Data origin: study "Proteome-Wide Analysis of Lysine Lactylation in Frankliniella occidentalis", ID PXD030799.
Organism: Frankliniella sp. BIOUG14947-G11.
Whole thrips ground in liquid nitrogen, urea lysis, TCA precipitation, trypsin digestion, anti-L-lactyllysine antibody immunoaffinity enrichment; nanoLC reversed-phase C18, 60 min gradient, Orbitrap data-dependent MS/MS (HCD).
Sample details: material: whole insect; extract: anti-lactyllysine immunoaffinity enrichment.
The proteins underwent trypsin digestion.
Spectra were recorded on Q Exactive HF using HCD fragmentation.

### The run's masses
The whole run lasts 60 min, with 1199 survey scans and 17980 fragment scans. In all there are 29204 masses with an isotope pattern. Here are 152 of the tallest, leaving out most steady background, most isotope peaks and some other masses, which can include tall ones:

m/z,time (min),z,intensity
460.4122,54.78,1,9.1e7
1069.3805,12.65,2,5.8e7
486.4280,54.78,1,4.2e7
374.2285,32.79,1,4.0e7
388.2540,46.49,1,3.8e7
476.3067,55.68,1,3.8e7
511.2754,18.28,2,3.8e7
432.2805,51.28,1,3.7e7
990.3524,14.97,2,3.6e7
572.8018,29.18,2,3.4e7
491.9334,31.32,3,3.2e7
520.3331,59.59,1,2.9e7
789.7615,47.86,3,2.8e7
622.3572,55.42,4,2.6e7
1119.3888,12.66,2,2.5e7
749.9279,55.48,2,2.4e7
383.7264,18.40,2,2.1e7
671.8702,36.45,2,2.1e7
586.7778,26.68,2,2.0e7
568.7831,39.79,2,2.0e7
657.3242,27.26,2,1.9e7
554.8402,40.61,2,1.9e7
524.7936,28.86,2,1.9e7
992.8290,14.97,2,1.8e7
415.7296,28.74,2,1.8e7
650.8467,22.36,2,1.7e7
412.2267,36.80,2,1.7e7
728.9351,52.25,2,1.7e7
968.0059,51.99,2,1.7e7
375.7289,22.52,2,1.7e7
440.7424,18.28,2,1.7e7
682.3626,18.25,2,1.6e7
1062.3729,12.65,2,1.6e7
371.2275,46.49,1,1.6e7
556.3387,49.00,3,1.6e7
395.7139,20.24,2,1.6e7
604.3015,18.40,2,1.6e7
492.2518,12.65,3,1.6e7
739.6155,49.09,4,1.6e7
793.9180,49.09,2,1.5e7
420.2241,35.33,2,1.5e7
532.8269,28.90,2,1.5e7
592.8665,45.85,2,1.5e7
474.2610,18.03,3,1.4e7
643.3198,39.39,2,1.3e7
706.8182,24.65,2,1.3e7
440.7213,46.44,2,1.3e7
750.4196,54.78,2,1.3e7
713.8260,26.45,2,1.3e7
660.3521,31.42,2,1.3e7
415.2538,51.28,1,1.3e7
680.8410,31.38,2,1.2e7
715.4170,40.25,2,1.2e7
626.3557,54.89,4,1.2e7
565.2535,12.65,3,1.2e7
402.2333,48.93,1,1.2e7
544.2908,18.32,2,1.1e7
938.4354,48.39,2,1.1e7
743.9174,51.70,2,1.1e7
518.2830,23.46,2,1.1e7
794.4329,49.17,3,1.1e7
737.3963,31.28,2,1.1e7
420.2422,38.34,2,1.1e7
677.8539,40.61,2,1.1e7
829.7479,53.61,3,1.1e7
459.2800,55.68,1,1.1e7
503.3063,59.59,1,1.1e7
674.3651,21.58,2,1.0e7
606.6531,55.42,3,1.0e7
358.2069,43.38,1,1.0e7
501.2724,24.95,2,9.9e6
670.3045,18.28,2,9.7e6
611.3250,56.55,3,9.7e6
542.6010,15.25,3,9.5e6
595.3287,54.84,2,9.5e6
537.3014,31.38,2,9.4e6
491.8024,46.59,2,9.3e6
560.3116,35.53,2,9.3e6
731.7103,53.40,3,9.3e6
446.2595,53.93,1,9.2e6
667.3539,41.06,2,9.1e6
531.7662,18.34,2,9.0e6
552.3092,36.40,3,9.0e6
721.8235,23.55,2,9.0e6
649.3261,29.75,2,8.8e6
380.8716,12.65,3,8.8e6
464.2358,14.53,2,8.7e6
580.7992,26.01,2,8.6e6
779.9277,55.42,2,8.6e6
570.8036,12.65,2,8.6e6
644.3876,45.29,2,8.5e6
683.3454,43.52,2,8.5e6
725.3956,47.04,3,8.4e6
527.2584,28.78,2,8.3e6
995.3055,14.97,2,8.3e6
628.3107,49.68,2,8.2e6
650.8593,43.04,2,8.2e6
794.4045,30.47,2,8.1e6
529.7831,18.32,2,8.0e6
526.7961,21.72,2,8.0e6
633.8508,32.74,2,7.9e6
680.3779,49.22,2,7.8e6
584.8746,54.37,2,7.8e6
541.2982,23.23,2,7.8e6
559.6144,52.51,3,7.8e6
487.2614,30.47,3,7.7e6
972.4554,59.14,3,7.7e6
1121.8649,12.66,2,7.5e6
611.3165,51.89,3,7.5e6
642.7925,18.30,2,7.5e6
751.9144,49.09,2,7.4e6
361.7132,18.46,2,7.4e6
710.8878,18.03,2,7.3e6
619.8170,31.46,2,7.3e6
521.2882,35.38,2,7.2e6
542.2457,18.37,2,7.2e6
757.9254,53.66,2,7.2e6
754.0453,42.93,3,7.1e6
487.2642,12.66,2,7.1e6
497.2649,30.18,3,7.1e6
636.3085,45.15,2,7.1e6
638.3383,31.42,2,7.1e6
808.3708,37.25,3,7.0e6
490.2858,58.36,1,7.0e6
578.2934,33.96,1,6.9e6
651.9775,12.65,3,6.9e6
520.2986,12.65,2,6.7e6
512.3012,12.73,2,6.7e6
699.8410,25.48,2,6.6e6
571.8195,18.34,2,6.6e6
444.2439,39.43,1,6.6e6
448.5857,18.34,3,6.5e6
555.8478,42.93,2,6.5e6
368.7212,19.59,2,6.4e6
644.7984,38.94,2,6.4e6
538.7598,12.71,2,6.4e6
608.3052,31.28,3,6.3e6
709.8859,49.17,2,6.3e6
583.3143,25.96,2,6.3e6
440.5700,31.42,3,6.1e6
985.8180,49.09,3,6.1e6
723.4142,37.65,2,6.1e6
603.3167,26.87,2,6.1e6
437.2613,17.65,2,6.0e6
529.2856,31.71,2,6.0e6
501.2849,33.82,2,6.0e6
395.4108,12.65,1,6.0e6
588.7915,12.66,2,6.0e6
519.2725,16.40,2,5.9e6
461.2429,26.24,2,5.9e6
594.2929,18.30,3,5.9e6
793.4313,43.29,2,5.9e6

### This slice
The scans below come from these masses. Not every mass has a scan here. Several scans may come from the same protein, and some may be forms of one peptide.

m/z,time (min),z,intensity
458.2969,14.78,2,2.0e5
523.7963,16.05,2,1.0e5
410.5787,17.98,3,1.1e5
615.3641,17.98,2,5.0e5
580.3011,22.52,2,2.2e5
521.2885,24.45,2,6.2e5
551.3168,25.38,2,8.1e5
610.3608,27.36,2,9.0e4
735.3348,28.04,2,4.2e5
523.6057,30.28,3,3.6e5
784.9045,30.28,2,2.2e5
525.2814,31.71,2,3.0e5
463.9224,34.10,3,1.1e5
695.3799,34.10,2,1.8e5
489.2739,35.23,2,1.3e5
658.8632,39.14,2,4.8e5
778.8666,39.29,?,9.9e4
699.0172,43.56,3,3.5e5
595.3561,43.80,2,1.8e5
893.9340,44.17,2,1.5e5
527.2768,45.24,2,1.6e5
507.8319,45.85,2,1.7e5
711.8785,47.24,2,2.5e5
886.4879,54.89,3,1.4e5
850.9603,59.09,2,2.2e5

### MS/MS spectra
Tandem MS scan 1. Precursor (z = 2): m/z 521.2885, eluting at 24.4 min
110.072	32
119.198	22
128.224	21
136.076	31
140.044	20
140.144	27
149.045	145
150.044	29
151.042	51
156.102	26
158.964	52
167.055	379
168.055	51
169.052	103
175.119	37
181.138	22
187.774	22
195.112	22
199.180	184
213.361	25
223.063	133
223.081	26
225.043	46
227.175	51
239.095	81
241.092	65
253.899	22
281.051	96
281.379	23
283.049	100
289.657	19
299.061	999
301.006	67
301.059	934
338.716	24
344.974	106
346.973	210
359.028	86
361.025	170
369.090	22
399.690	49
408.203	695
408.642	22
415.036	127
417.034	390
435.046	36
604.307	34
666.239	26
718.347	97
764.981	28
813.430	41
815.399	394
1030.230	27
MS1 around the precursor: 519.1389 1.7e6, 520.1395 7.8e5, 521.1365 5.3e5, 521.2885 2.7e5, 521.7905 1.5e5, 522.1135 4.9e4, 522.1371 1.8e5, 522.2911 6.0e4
Putative peptide: LIPNK[Lactyl]NDR, 75%
Protein: Heat shock protein 83 (I6YMY2, Frankliniella occidentalis), if the peptide is right
Peaks accounted for: y1 (175.119) | a2 (199.180) | b2 (227.175) | y6-NH3²⁺ (399.690) | y6²⁺ (408.203) | y4 (604.307) | y5 (718.347) | y6 (815.399)

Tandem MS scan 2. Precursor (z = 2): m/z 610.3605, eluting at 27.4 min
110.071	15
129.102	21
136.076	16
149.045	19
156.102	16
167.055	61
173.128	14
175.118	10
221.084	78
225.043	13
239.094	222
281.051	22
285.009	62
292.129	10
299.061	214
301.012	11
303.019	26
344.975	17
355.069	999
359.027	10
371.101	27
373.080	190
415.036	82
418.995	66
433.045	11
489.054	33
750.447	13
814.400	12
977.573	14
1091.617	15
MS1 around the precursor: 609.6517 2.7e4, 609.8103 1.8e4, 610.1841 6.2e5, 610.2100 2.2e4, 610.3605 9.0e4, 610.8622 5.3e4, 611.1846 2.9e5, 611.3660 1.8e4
Putative peptide: KNNIK[Lactyl]LYVR, 35%
Protein: Heat shock protein 83 (I6YMY2, Frankliniella occidentalis), if the peptide is right
Peaks accounted for: immonium Y (136.076) | y1 (175.118) | y5 (750.447) | y7 (977.573) | y8 (1091.617)

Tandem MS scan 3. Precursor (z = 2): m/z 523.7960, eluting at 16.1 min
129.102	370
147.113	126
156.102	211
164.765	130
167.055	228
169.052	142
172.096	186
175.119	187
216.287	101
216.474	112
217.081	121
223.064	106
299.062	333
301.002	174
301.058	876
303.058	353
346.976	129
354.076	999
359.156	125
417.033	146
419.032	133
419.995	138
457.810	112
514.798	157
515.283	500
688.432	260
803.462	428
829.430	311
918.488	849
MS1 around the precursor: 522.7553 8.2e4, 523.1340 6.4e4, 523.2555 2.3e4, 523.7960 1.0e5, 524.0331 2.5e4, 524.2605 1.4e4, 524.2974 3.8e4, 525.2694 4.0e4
Putative peptide: KDDK[Lactyl]TVIR, 85%
Protein: Proteasome subunit alpha type (LOC113206638, A0A6J1SD22, Frankliniella occidentalis)
Peaks accounted for: y1 (175.119) | b3 (359.156) | precursor-NH3²⁺ (515.283) | y5 (688.432) | y6 (803.462) | y7 (918.488)

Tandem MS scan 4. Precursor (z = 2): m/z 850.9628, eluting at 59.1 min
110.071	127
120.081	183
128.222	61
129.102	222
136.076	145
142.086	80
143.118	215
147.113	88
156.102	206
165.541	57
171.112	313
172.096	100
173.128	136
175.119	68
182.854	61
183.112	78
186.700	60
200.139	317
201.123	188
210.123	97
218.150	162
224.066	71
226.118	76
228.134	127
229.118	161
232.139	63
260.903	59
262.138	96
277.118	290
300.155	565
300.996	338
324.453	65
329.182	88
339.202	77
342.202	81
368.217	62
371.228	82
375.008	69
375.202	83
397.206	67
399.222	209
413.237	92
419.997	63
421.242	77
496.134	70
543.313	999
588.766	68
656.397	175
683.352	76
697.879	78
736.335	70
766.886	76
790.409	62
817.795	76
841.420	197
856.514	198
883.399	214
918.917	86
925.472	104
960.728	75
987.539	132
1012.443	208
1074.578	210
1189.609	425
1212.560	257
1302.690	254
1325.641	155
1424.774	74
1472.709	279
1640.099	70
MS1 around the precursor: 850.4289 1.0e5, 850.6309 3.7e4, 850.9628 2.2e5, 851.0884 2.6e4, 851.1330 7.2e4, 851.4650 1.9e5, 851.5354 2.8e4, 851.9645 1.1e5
Putative peptide: AVEVLDSMK[Lactyl]IPVEAK, 90%
Protein: T-complex protein 1 subunit zeta (LOC113213877, A0A6J1TDE4, Frankliniella occidentalis)
Peaks accounted for: y1-H2O (129.102) | a2 (143.118) | y1 (147.113) | b2 (171.112) | y2-H2O (200.139) | y2-NH3 (201.123) | y2 (218.150) | b3 (300.155) | y3-H2O (329.182) | internal-EVL (342.202) | a4 (371.228) | internal-PVEA (397.206) | b4 (399.222) | y5 (543.313) | y6 (656.397) | y7 (856.514) | y9 (1074.578) | y10 (1189.609) | y11 (1302.690)

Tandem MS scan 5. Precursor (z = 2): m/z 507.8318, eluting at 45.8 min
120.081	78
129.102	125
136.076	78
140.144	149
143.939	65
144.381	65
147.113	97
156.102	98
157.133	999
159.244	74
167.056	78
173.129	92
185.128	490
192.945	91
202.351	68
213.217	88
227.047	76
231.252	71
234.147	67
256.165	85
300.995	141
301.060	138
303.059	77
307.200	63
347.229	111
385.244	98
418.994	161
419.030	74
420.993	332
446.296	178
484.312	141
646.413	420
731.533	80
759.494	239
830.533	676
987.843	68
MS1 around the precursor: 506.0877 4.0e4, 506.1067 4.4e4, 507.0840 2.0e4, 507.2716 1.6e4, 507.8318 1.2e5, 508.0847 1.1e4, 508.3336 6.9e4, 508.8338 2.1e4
Putative peptide: ALAIK[Lactyl]VLSK, 90%
Protein: Proteasome subunit alpha type (LOC113206638, A0A6J1SD22, Frankliniella occidentalis)
Peaks accounted for: y1-H2O (129.102) | y1 (147.113) | a2 (157.133) | b2 (185.128) | y2 (234.147) | b3 (256.165) | y3 (347.229) | internal-AIK[Lactyl] (385.244) | y4 (446.296) | internal-AIK[Lactyl]V (484.312) | y5 (646.413) | y6 (759.494) | y7 (830.533)

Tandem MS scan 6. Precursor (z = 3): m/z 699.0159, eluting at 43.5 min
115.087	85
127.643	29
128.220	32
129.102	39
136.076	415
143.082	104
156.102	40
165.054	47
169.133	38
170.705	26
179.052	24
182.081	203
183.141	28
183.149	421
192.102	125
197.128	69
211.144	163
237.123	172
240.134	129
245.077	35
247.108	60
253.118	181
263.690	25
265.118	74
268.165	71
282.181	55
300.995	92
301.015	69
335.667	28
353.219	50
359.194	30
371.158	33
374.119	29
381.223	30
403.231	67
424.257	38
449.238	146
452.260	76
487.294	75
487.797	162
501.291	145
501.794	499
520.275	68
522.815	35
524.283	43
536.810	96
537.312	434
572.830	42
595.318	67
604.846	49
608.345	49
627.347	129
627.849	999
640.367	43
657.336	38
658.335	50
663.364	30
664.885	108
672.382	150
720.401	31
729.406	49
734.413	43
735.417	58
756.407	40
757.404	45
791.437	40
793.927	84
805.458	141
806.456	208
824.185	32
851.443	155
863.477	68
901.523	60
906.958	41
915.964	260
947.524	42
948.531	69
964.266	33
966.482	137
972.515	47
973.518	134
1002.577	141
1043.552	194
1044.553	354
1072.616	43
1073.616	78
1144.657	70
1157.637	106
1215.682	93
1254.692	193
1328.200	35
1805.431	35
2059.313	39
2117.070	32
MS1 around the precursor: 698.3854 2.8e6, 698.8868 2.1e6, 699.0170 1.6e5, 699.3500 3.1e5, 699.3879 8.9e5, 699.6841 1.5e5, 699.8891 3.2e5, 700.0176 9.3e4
Putative peptide: YTEDEELNK[Lactyl]TKPIWTR, 85%
Protein: Heat shock protein 83 (I6YMY2, Frankliniella occidentalis)
Peaks accounted for: immonium Y (136.076) | a2 (237.123) | b2-H2O (247.108) | b2 (265.118) | y9²⁺ (608.345) | y10²⁺ (664.885) | y5 (672.382) | y11-H2O²⁺ (720.401) | y11²⁺ (729.406) | y12²⁺ (793.927) | y13²⁺ (851.443) | y7 (901.523) | y14-H2O²⁺ (906.958) | y14²⁺ (915.964) | y15²⁺ (966.482) | y9 (1215.682)

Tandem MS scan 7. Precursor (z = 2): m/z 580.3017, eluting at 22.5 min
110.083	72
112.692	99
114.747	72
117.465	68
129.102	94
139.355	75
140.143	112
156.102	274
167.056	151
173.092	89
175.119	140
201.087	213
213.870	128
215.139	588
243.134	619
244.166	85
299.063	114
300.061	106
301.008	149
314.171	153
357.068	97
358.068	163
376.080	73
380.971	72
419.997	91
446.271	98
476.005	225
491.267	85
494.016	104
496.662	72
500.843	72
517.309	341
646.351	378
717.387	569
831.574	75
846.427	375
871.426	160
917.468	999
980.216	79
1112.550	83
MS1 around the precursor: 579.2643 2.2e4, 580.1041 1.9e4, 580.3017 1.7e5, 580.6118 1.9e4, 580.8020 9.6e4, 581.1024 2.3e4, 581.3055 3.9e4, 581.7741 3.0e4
Putative peptide: LEAEAEAAK[Lactyl]R, 90%
Protein: Proteasome subunit alpha type (LOC113206638, A0A6J1SD22, Frankliniella occidentalis)
Peaks accounted for: internal-EA-CO (173.092) | y1 (175.119) | internal-EA (201.087) | a2 (215.139) | b2 (243.134) | b3 (314.171) | y3 (446.271) | y4 (517.309) | y5 (646.351) | y6 (717.387) | y7 (846.427) | y8 (917.468)

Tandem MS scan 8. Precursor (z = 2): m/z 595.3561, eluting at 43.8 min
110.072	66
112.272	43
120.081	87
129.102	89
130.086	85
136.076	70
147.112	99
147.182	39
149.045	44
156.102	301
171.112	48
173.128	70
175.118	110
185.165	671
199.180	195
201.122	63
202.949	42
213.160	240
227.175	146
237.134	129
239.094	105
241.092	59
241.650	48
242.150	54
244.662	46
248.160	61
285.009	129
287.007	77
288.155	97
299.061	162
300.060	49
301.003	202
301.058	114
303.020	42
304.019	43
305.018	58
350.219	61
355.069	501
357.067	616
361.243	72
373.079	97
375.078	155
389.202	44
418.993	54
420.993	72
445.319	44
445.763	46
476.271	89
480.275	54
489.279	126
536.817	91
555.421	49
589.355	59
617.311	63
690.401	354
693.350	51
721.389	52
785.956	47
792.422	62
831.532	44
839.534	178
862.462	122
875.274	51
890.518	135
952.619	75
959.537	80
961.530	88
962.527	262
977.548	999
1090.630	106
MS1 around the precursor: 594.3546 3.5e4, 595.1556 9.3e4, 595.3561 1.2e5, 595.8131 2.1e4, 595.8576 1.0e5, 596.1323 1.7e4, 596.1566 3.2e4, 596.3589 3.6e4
Putative peptide: VLSK[Lactyl]TLDLTK, 90%
Protein: Proteasome subunit alpha type (LOC113206638, A0A6J1SD22, Frankliniella occidentalis)
Peaks accounted for: y1-H2O (129.102) | y1-NH3 (130.086) | y1 (147.112) | a2 (185.165) | b2 (213.160) | y2 (248.160) | y3 (361.243) | internal-SK[Lactyl]T (389.202) | y7²⁺ (445.763) | y4 (476.271) | y8-H2O²⁺ (480.275) | y8²⁺ (489.279) | y9-H2O²⁺ (536.817) | y5 (589.355) | y6 (690.401) | y7 (890.518) | y8-H2O (959.537) | y8 (977.548) | y9 (1090.630)

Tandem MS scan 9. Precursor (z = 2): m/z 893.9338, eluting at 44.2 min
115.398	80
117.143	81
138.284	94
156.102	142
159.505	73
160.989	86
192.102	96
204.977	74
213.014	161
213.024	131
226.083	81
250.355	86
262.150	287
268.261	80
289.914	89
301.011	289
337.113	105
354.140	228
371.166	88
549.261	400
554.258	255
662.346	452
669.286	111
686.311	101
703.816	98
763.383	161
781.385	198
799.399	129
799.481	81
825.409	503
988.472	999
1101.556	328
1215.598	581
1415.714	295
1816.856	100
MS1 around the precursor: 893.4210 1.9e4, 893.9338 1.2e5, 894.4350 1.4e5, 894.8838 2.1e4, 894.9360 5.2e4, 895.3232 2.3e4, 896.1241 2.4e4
Putative peptide: ENQK[Lactyl]NIYYITGESR, 90%
Protein: Heat shock protein 83 (I6YMY2, Frankliniella occidentalis)
Peaks accounted for: b2-H2O (226.083) | y2 (262.150) | b3-H2O (354.140) | y5 (549.261) | b4-H2O (554.258) | y6 (662.346) | b5-NH3 (669.286) | b5 (686.311) | y12-H2O²⁺ (763.383) | b6-H2O (781.385) | b6 (799.399) | y7 (825.409) | y8 (988.472) | y9 (1101.556) | y10 (1215.598) | y11 (1415.714)

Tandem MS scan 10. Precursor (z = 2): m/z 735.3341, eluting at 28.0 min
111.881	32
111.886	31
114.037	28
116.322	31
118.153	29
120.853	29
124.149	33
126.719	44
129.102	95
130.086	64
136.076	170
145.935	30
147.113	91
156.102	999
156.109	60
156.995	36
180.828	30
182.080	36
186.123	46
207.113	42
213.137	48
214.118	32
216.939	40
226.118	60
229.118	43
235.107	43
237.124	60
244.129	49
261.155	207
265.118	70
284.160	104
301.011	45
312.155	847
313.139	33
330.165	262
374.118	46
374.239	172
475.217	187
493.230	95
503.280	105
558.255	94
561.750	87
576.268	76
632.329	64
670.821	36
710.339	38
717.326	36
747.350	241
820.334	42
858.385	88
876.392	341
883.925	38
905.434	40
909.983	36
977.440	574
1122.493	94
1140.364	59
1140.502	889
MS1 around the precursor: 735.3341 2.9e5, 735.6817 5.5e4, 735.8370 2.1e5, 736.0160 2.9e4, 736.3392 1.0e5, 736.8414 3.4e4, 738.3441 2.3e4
Putative peptide: EK[Lactyl]YTEDEELNK, 90%
Protein: Heat shock protein 83 (I6YMY2, Frankliniella occidentalis)
Peaks accounted for: y1-H2O (129.102) | y1-NH3 (130.086) | immonium Y (136.076) | y1 (147.113) | internal-YT-CO (237.124) | y2-NH3 (244.129) | y2 (261.155) | internal-YT (265.118) | b2-H2O (312.155) | b2-NH3 (313.139) | b2 (330.165) | internal-EDE (374.118) | y3 (374.239) | b3-H2O (475.217) | b3 (493.230) | y4 (503.280) | y9-H2O²⁺ (561.750) | b4-H2O (576.268) | y5 (632.329) | y6 (747.350) | b6-H2O (820.334) | y7-H2O (858.385) | y7 (876.392) | y8 (977.440) | y9-H2O (1122.493) | y9 (1140.502)

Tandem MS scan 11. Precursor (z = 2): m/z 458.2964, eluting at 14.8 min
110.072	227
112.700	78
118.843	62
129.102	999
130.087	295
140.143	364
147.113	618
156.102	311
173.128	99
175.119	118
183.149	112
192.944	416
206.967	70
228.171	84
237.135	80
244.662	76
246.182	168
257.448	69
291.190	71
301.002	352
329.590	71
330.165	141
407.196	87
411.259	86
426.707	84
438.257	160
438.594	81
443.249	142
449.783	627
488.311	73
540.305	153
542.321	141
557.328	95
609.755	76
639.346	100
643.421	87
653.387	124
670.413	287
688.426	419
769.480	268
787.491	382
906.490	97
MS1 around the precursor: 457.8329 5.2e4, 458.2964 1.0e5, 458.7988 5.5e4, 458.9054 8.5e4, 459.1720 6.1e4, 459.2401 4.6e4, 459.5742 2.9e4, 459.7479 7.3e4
Putative peptide: KVK[Lactyl]EIVK, 90%
Protein: Heat shock protein 83 (I6YMY2, Frankliniella occidentalis)
Peaks accounted for: y1-H2O (129.102) | y1-NH3 (130.087) | y1 (147.113) | b2 (228.171) | y2 (246.182) | internal-K[Lactyl]E (330.165) | b3-NH3 (411.259) | internal-K[Lactyl]EI (443.249) | precursor-NH3²⁺ (449.783) | y4 (488.311) | b4-NH3 (540.305) | internal-VK[Lactyl]EI (542.321) | b4 (557.328) | b5-NH3 (653.387) | b5 (670.413) | y5 (688.426) | b6 (769.480) | y6 (787.491)

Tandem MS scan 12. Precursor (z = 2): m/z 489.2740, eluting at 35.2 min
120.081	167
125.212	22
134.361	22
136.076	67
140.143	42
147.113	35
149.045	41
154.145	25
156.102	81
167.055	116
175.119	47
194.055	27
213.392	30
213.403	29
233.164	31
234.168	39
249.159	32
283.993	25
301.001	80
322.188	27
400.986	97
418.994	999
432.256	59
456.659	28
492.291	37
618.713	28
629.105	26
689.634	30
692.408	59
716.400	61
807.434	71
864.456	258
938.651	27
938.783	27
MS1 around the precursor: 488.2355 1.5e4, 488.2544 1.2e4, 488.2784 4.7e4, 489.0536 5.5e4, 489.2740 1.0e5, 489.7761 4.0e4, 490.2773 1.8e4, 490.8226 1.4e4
Putative peptide: IGDK[Lactyl]AVFR, 90%
Protein: Mitochondrial amidoxime-reducing component 1-like (LOC127749551, A0A9C6TXC9, Frankliniella occidentalis)
Peaks accounted for: immonium F (120.081) | y1 (175.119) | y2 (322.188) | y4 (492.291) | y5 (692.408) | y6 (807.434) | y7 (864.456)

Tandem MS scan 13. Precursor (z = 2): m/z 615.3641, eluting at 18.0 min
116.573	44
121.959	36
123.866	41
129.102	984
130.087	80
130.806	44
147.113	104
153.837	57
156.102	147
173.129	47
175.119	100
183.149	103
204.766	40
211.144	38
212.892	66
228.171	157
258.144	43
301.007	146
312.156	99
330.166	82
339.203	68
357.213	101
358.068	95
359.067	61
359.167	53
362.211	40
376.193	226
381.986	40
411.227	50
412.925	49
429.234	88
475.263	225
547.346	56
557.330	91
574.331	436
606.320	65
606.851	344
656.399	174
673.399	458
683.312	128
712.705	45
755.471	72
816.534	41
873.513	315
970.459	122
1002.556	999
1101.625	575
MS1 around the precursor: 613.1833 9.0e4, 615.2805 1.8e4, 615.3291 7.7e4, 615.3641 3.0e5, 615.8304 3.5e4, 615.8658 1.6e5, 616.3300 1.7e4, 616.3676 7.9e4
Putative peptide: KVEK[Lactyl]VVVSNR, 90%
Protein: Heat shock protein 83 (I6YMY2, Frankliniella occidentalis)
Peaks accounted for: y1 (175.119) | b2-NH3 (211.144) | b2 (228.171) | internal-EK[Lactyl]-H2O (312.156) | internal-EK[Lactyl] (330.166) | b3-H2O (339.203) | b3 (357.213) | y3-NH3 (359.167) | y3 (376.193) | internal-VEK[Lactyl]-H2O (411.227) | internal-VEK[Lactyl] (429.234) | y4 (475.263) | b4 (557.330) | y5 (574.331) | precursor-NH3²⁺ (606.851) | b5 (656.399) | y6 (673.399) | b6 (755.471) | y7 (873.513) | y8 (1002.556) | y9 (1101.625)

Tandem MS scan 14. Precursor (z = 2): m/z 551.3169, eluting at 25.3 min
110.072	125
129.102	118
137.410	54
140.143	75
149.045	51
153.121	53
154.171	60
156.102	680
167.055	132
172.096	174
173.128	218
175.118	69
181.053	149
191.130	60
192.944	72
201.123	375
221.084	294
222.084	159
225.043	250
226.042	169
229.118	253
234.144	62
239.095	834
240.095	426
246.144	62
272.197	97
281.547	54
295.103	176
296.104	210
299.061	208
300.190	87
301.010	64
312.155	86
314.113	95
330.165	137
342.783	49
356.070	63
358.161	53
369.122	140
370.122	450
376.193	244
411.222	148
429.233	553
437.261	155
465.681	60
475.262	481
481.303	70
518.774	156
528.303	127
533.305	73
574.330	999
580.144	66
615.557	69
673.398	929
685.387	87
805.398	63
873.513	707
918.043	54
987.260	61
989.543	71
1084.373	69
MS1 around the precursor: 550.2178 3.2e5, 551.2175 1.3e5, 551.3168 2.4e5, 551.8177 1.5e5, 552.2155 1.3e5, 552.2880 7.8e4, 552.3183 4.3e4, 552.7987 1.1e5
Compared with scan 13, this peptide measures about 128.09 Da lighter. Recurring here: that scan's y1, y3, y4, y5, y6 and y7. Shifted by that mass: scan 13's b3 to 229.118 (b2 here), b4 to 429.233 (b3 here), b5 to 528.303 (b4 here).
Putative peptide: VEK[Lactyl]VVVSNR, 90%
Protein: Heat shock protein 83 (I6YMY2, Frankliniella occidentalis)
Peaks accounted for: y1 (175.118) | a2 (201.123) | b2 (229.118) | internal-K[Lactyl]V-CO (272.197) | internal-K[Lactyl]V (300.190) | internal-EK[Lactyl]-H2O (312.155) | internal-EK[Lactyl] (330.165) | y3 (376.193) | b3-H2O (411.222) | b3 (429.233) | y7²⁺ (437.261) | y4 (475.262) | b4 (528.303) | y5 (574.330) | y6 (673.398) | y7 (873.513)

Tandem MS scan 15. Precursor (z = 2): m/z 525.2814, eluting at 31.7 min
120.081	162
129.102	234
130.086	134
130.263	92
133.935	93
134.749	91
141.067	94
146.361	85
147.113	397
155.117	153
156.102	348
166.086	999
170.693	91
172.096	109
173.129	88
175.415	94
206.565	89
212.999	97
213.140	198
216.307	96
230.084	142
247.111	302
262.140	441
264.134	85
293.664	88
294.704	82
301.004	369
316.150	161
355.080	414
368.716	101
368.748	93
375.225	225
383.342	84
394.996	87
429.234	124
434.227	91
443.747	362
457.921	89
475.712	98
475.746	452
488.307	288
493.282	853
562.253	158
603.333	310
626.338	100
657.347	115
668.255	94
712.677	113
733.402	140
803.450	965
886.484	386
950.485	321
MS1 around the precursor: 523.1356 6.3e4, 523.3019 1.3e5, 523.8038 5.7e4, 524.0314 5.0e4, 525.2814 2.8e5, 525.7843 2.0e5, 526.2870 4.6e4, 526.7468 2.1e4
Putative peptide: VM[Oxidation]K[Lactyl]DILDK, 90%
Protein: Heat shock protein 83 (I6YMY2, Frankliniella occidentalis)
Peaks accounted for: y1-H2O (129.102) | y1-NH3 (130.086) | y1 (147.113) | b2 (247.111) | y2 (262.140) | y3 (375.225) | internal-K[Lactyl]DI (429.234) | y7-CH4SO²⁺ (443.747) | y7²⁺ (475.746) | y4 (488.307) | precursor-CH4SO²⁺ (493.282) | b4 (562.253) | y5 (603.333) | y6 (803.450) | y7-CH4SO (886.484) | y7 (950.485)

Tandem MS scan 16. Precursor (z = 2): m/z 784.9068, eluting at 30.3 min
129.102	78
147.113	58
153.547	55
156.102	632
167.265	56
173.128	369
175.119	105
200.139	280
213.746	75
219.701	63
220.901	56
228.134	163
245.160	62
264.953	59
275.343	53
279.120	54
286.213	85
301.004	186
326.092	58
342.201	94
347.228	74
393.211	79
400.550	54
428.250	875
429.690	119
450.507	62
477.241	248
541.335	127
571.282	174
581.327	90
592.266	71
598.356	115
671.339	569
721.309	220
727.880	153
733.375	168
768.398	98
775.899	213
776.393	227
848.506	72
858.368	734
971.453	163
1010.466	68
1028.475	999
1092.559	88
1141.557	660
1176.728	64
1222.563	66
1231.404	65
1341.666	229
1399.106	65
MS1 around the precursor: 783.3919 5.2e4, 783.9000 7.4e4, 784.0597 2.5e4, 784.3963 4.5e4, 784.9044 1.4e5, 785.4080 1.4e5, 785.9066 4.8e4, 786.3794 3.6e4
Putative peptide: NLK[Lactyl]LGIHEDSTNR, 90%
Protein: Heat shock protein 83 (I6YMY2, Frankliniella occidentalis)
Peaks accounted for: y1 (175.119) | a2 (200.139) | b2 (228.134) | b3 (428.250) | y7²⁺ (429.690) | y4 (477.241) | b4 (541.335) | y10²⁺ (571.282) | b5-NH3 (581.327) | y5 (592.266) | b5 (598.356) | y11²⁺ (671.339) | y6 (721.309) | y12²⁺ (727.880) | precursor-H2O²⁺ (775.899) | precursor-NH3²⁺ (776.393) | b7 (848.506) | y7 (858.368) | y8 (971.453) | y9-H2O (1010.466) | y9 (1028.475) | b9 (1092.559) | y10 (1141.557) | y11 (1341.666)

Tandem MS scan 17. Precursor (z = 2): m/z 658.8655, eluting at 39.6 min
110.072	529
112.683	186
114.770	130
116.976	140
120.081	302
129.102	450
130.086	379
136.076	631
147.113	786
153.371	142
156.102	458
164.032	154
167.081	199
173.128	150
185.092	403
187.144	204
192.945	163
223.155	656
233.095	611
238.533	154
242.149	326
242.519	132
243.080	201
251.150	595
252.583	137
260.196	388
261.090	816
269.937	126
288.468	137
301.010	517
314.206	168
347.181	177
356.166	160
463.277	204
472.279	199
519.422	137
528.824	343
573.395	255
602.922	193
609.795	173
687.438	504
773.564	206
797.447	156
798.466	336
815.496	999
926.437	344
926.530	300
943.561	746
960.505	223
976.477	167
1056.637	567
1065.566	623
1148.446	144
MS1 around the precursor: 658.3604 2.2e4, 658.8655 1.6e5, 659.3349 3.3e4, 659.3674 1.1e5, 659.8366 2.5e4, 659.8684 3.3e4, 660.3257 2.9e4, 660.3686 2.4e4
Putative peptide: EMLQQNK[Lactyl]ILK, 90%
Protein: Heat shock protein 83 (I6YMY2, Frankliniella occidentalis)
Peaks accounted for: y1-H2O (129.102) | y1-NH3 (130.086) | y1 (147.113) | a2 (233.095) | internal-LQ (242.149) | b2-H2O (243.080) | y2 (260.196) | b2 (261.090) | internal-K[Lactyl]I (314.206) | b3-H2O (356.166) | y7²⁺ (472.279) | y8²⁺ (528.824) | y4 (573.395) | y5 (687.438) | y6-NH3 (798.466) | y6 (815.496) | b7-H2O (926.437) | y7-NH3 (926.530) | y7 (943.561) | y8 (1056.637)

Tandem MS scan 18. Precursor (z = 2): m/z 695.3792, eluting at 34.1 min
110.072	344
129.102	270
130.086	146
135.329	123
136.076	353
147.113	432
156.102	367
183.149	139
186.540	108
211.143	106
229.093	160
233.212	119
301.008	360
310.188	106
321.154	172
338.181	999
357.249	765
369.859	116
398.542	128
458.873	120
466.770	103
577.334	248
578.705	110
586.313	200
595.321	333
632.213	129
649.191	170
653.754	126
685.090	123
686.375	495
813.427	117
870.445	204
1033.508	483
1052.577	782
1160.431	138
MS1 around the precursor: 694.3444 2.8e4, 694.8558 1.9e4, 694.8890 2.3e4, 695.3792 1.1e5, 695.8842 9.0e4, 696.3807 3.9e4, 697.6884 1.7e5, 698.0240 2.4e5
Putative peptide: K[Lactyl]HSQFIGYPIK, 90%
Protein: Heat shock protein 83 (I6YMY2, Frankliniella occidentalis)
Peaks accounted for: immonium H (110.072) | y1-H2O (129.102) | y1-NH3 (130.086) | immonium Y (136.076) | y1 (147.113) | internal-PI-CO (183.149) | internal-PI (211.143) | a2 (310.188) | b2-NH3 (321.154) | b2 (338.181) | y3 (357.249) | y5 (577.334) | y10-H2O²⁺ (586.313) | y10²⁺ (595.321) | precursor-H2O²⁺ (686.375) | b6 (813.427) | b7 (870.445) | b8 (1033.508) | y9 (1052.577)

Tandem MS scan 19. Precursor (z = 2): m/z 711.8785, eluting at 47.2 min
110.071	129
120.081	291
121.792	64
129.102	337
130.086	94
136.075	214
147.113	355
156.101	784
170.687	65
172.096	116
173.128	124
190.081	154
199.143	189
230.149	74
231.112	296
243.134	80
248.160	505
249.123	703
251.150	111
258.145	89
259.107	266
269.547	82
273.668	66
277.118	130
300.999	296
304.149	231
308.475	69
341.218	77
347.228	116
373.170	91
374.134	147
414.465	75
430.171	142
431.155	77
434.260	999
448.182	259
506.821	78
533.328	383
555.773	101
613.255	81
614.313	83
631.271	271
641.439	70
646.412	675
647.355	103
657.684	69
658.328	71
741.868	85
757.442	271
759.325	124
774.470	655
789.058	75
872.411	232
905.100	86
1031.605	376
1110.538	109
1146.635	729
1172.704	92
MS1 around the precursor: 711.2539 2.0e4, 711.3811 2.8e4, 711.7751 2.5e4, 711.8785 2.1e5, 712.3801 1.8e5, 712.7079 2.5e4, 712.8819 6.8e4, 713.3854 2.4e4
Putative peptide: EFDGK[Lactyl]QLVSVTK, 90%
Protein: Heat shock protein 83 (I6YMY2, Frankliniella occidentalis)
Peaks accounted for: immonium F (120.081) | y1-H2O (129.102) | y1-NH3 (130.086) | y1 (147.113) | y2-H2O (230.149) | y2 (248.160) | a2 (249.123) | internal-GK[Lactyl] (258.145) | b2-H2O (259.107) | b2 (277.118) | internal-QLV (341.218) | y3 (347.228) | internal-DGK[Lactyl] (373.170) | b3-H2O (374.134) | b4-H2O (431.155) | y4 (434.260) | y5 (533.328) | b5-H2O (631.271) | y6 (646.412) | y11²⁺ (647.355) | y7-NH3 (757.442) | b6-H2O (759.325) | y7 (774.470) | b7-H2O (872.411) | y9 (1031.605) | y10 (1146.635)

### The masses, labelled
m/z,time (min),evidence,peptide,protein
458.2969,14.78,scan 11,KVK[Lactyl]EIVK,Heat shock protein 83 (I6YMY2)
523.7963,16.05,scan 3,KDDK[Lactyl]TVIR,Proteasome subunit alpha type (A0A6J1SD22)
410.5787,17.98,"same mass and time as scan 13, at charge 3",KVEK[Lactyl]VVVSNR,Heat shock protein 83 (I6YMY2)
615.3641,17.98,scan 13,KVEK[Lactyl]VVVSNR,Heat shock protein 83 (I6YMY2)
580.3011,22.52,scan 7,LEAEAEAAK[Lactyl]R,Proteasome subunit alpha type (A0A6J1SD22)
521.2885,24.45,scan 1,LIPNK[Lactyl]NDR (uncertain),"Heat shock protein 83 (I6YMY2), if the peptide is right"
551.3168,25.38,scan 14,VEK[Lactyl]VVVSNR,Heat shock protein 83 (I6YMY2)
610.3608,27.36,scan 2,KNNIK[Lactyl]LYVR (only a guess),"Heat shock protein 83 (I6YMY2), if the peptide is right"
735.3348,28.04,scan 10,EK[Lactyl]YTEDEELNK,Heat shock protein 83 (I6YMY2)
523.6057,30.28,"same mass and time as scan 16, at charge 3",NLK[Lactyl]LGIHEDSTNR,Heat shock protein 83 (I6YMY2)
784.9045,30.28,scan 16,NLK[Lactyl]LGIHEDSTNR,Heat shock protein 83 (I6YMY2)
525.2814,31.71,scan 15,VM[Oxidation]K[Lactyl]DILDK,Heat shock protein 83 (I6YMY2)
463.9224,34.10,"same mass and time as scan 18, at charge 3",K[Lactyl]HSQFIGYPIK,Heat shock protein 83 (I6YMY2)
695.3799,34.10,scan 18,K[Lactyl]HSQFIGYPIK,Heat shock protein 83 (I6YMY2)
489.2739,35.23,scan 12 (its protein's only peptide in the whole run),IGDK[Lactyl]AVFR,Mitochondrial amidoxime-reducing component 1-like (A0A9C6TXC9) (rests on one peptide)
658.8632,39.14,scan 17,EMLQQNK[Lactyl]ILK,Heat shock protein 83 (I6YMY2)
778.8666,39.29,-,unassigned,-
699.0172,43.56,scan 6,YTEDEELNK[Lactyl]TKPIWTR,Heat shock protein 83 (I6YMY2)
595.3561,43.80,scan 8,VLSK[Lactyl]TLDLTK,Proteasome subunit alpha type (A0A6J1SD22)
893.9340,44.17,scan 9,ENQK[Lactyl]NIYYITGESR,Heat shock protein 83 (I6YMY2)
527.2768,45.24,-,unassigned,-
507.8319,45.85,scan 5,ALAIK[Lactyl]VLSK,Proteasome subunit alpha type (A0A6J1SD22)
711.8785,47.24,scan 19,EFDGK[Lactyl]QLVSVTK,Heat shock protein 83 (I6YMY2)
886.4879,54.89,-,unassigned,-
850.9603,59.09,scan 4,AVEVLDSMK[Lactyl]IPVEAK,T-complex protein 1 subunit zeta (A0A6J1TDE4)

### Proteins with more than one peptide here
- Scans 3, 5, 7 and 8: 4 peptides of Proteasome subunit alpha type (LOC113206638, A0A6J1SD22, Frankliniella occidentalis). These scans cover residues 191-205, 219-226 and 243-252 of its 257 residues.
- Scans 6, 9, 10, 11, 13, 14, 15, 16, 17, 18 and 19: 11 peptides of Heat shock protein 83 (I6YMY2, Frankliniella occidentalis). These scans cover residues 195-212, 272-289, 391-400, 434-446, 476-489, 525-536 and 564-581 of its 722 residues. Scans 1 and 2 may belong here too.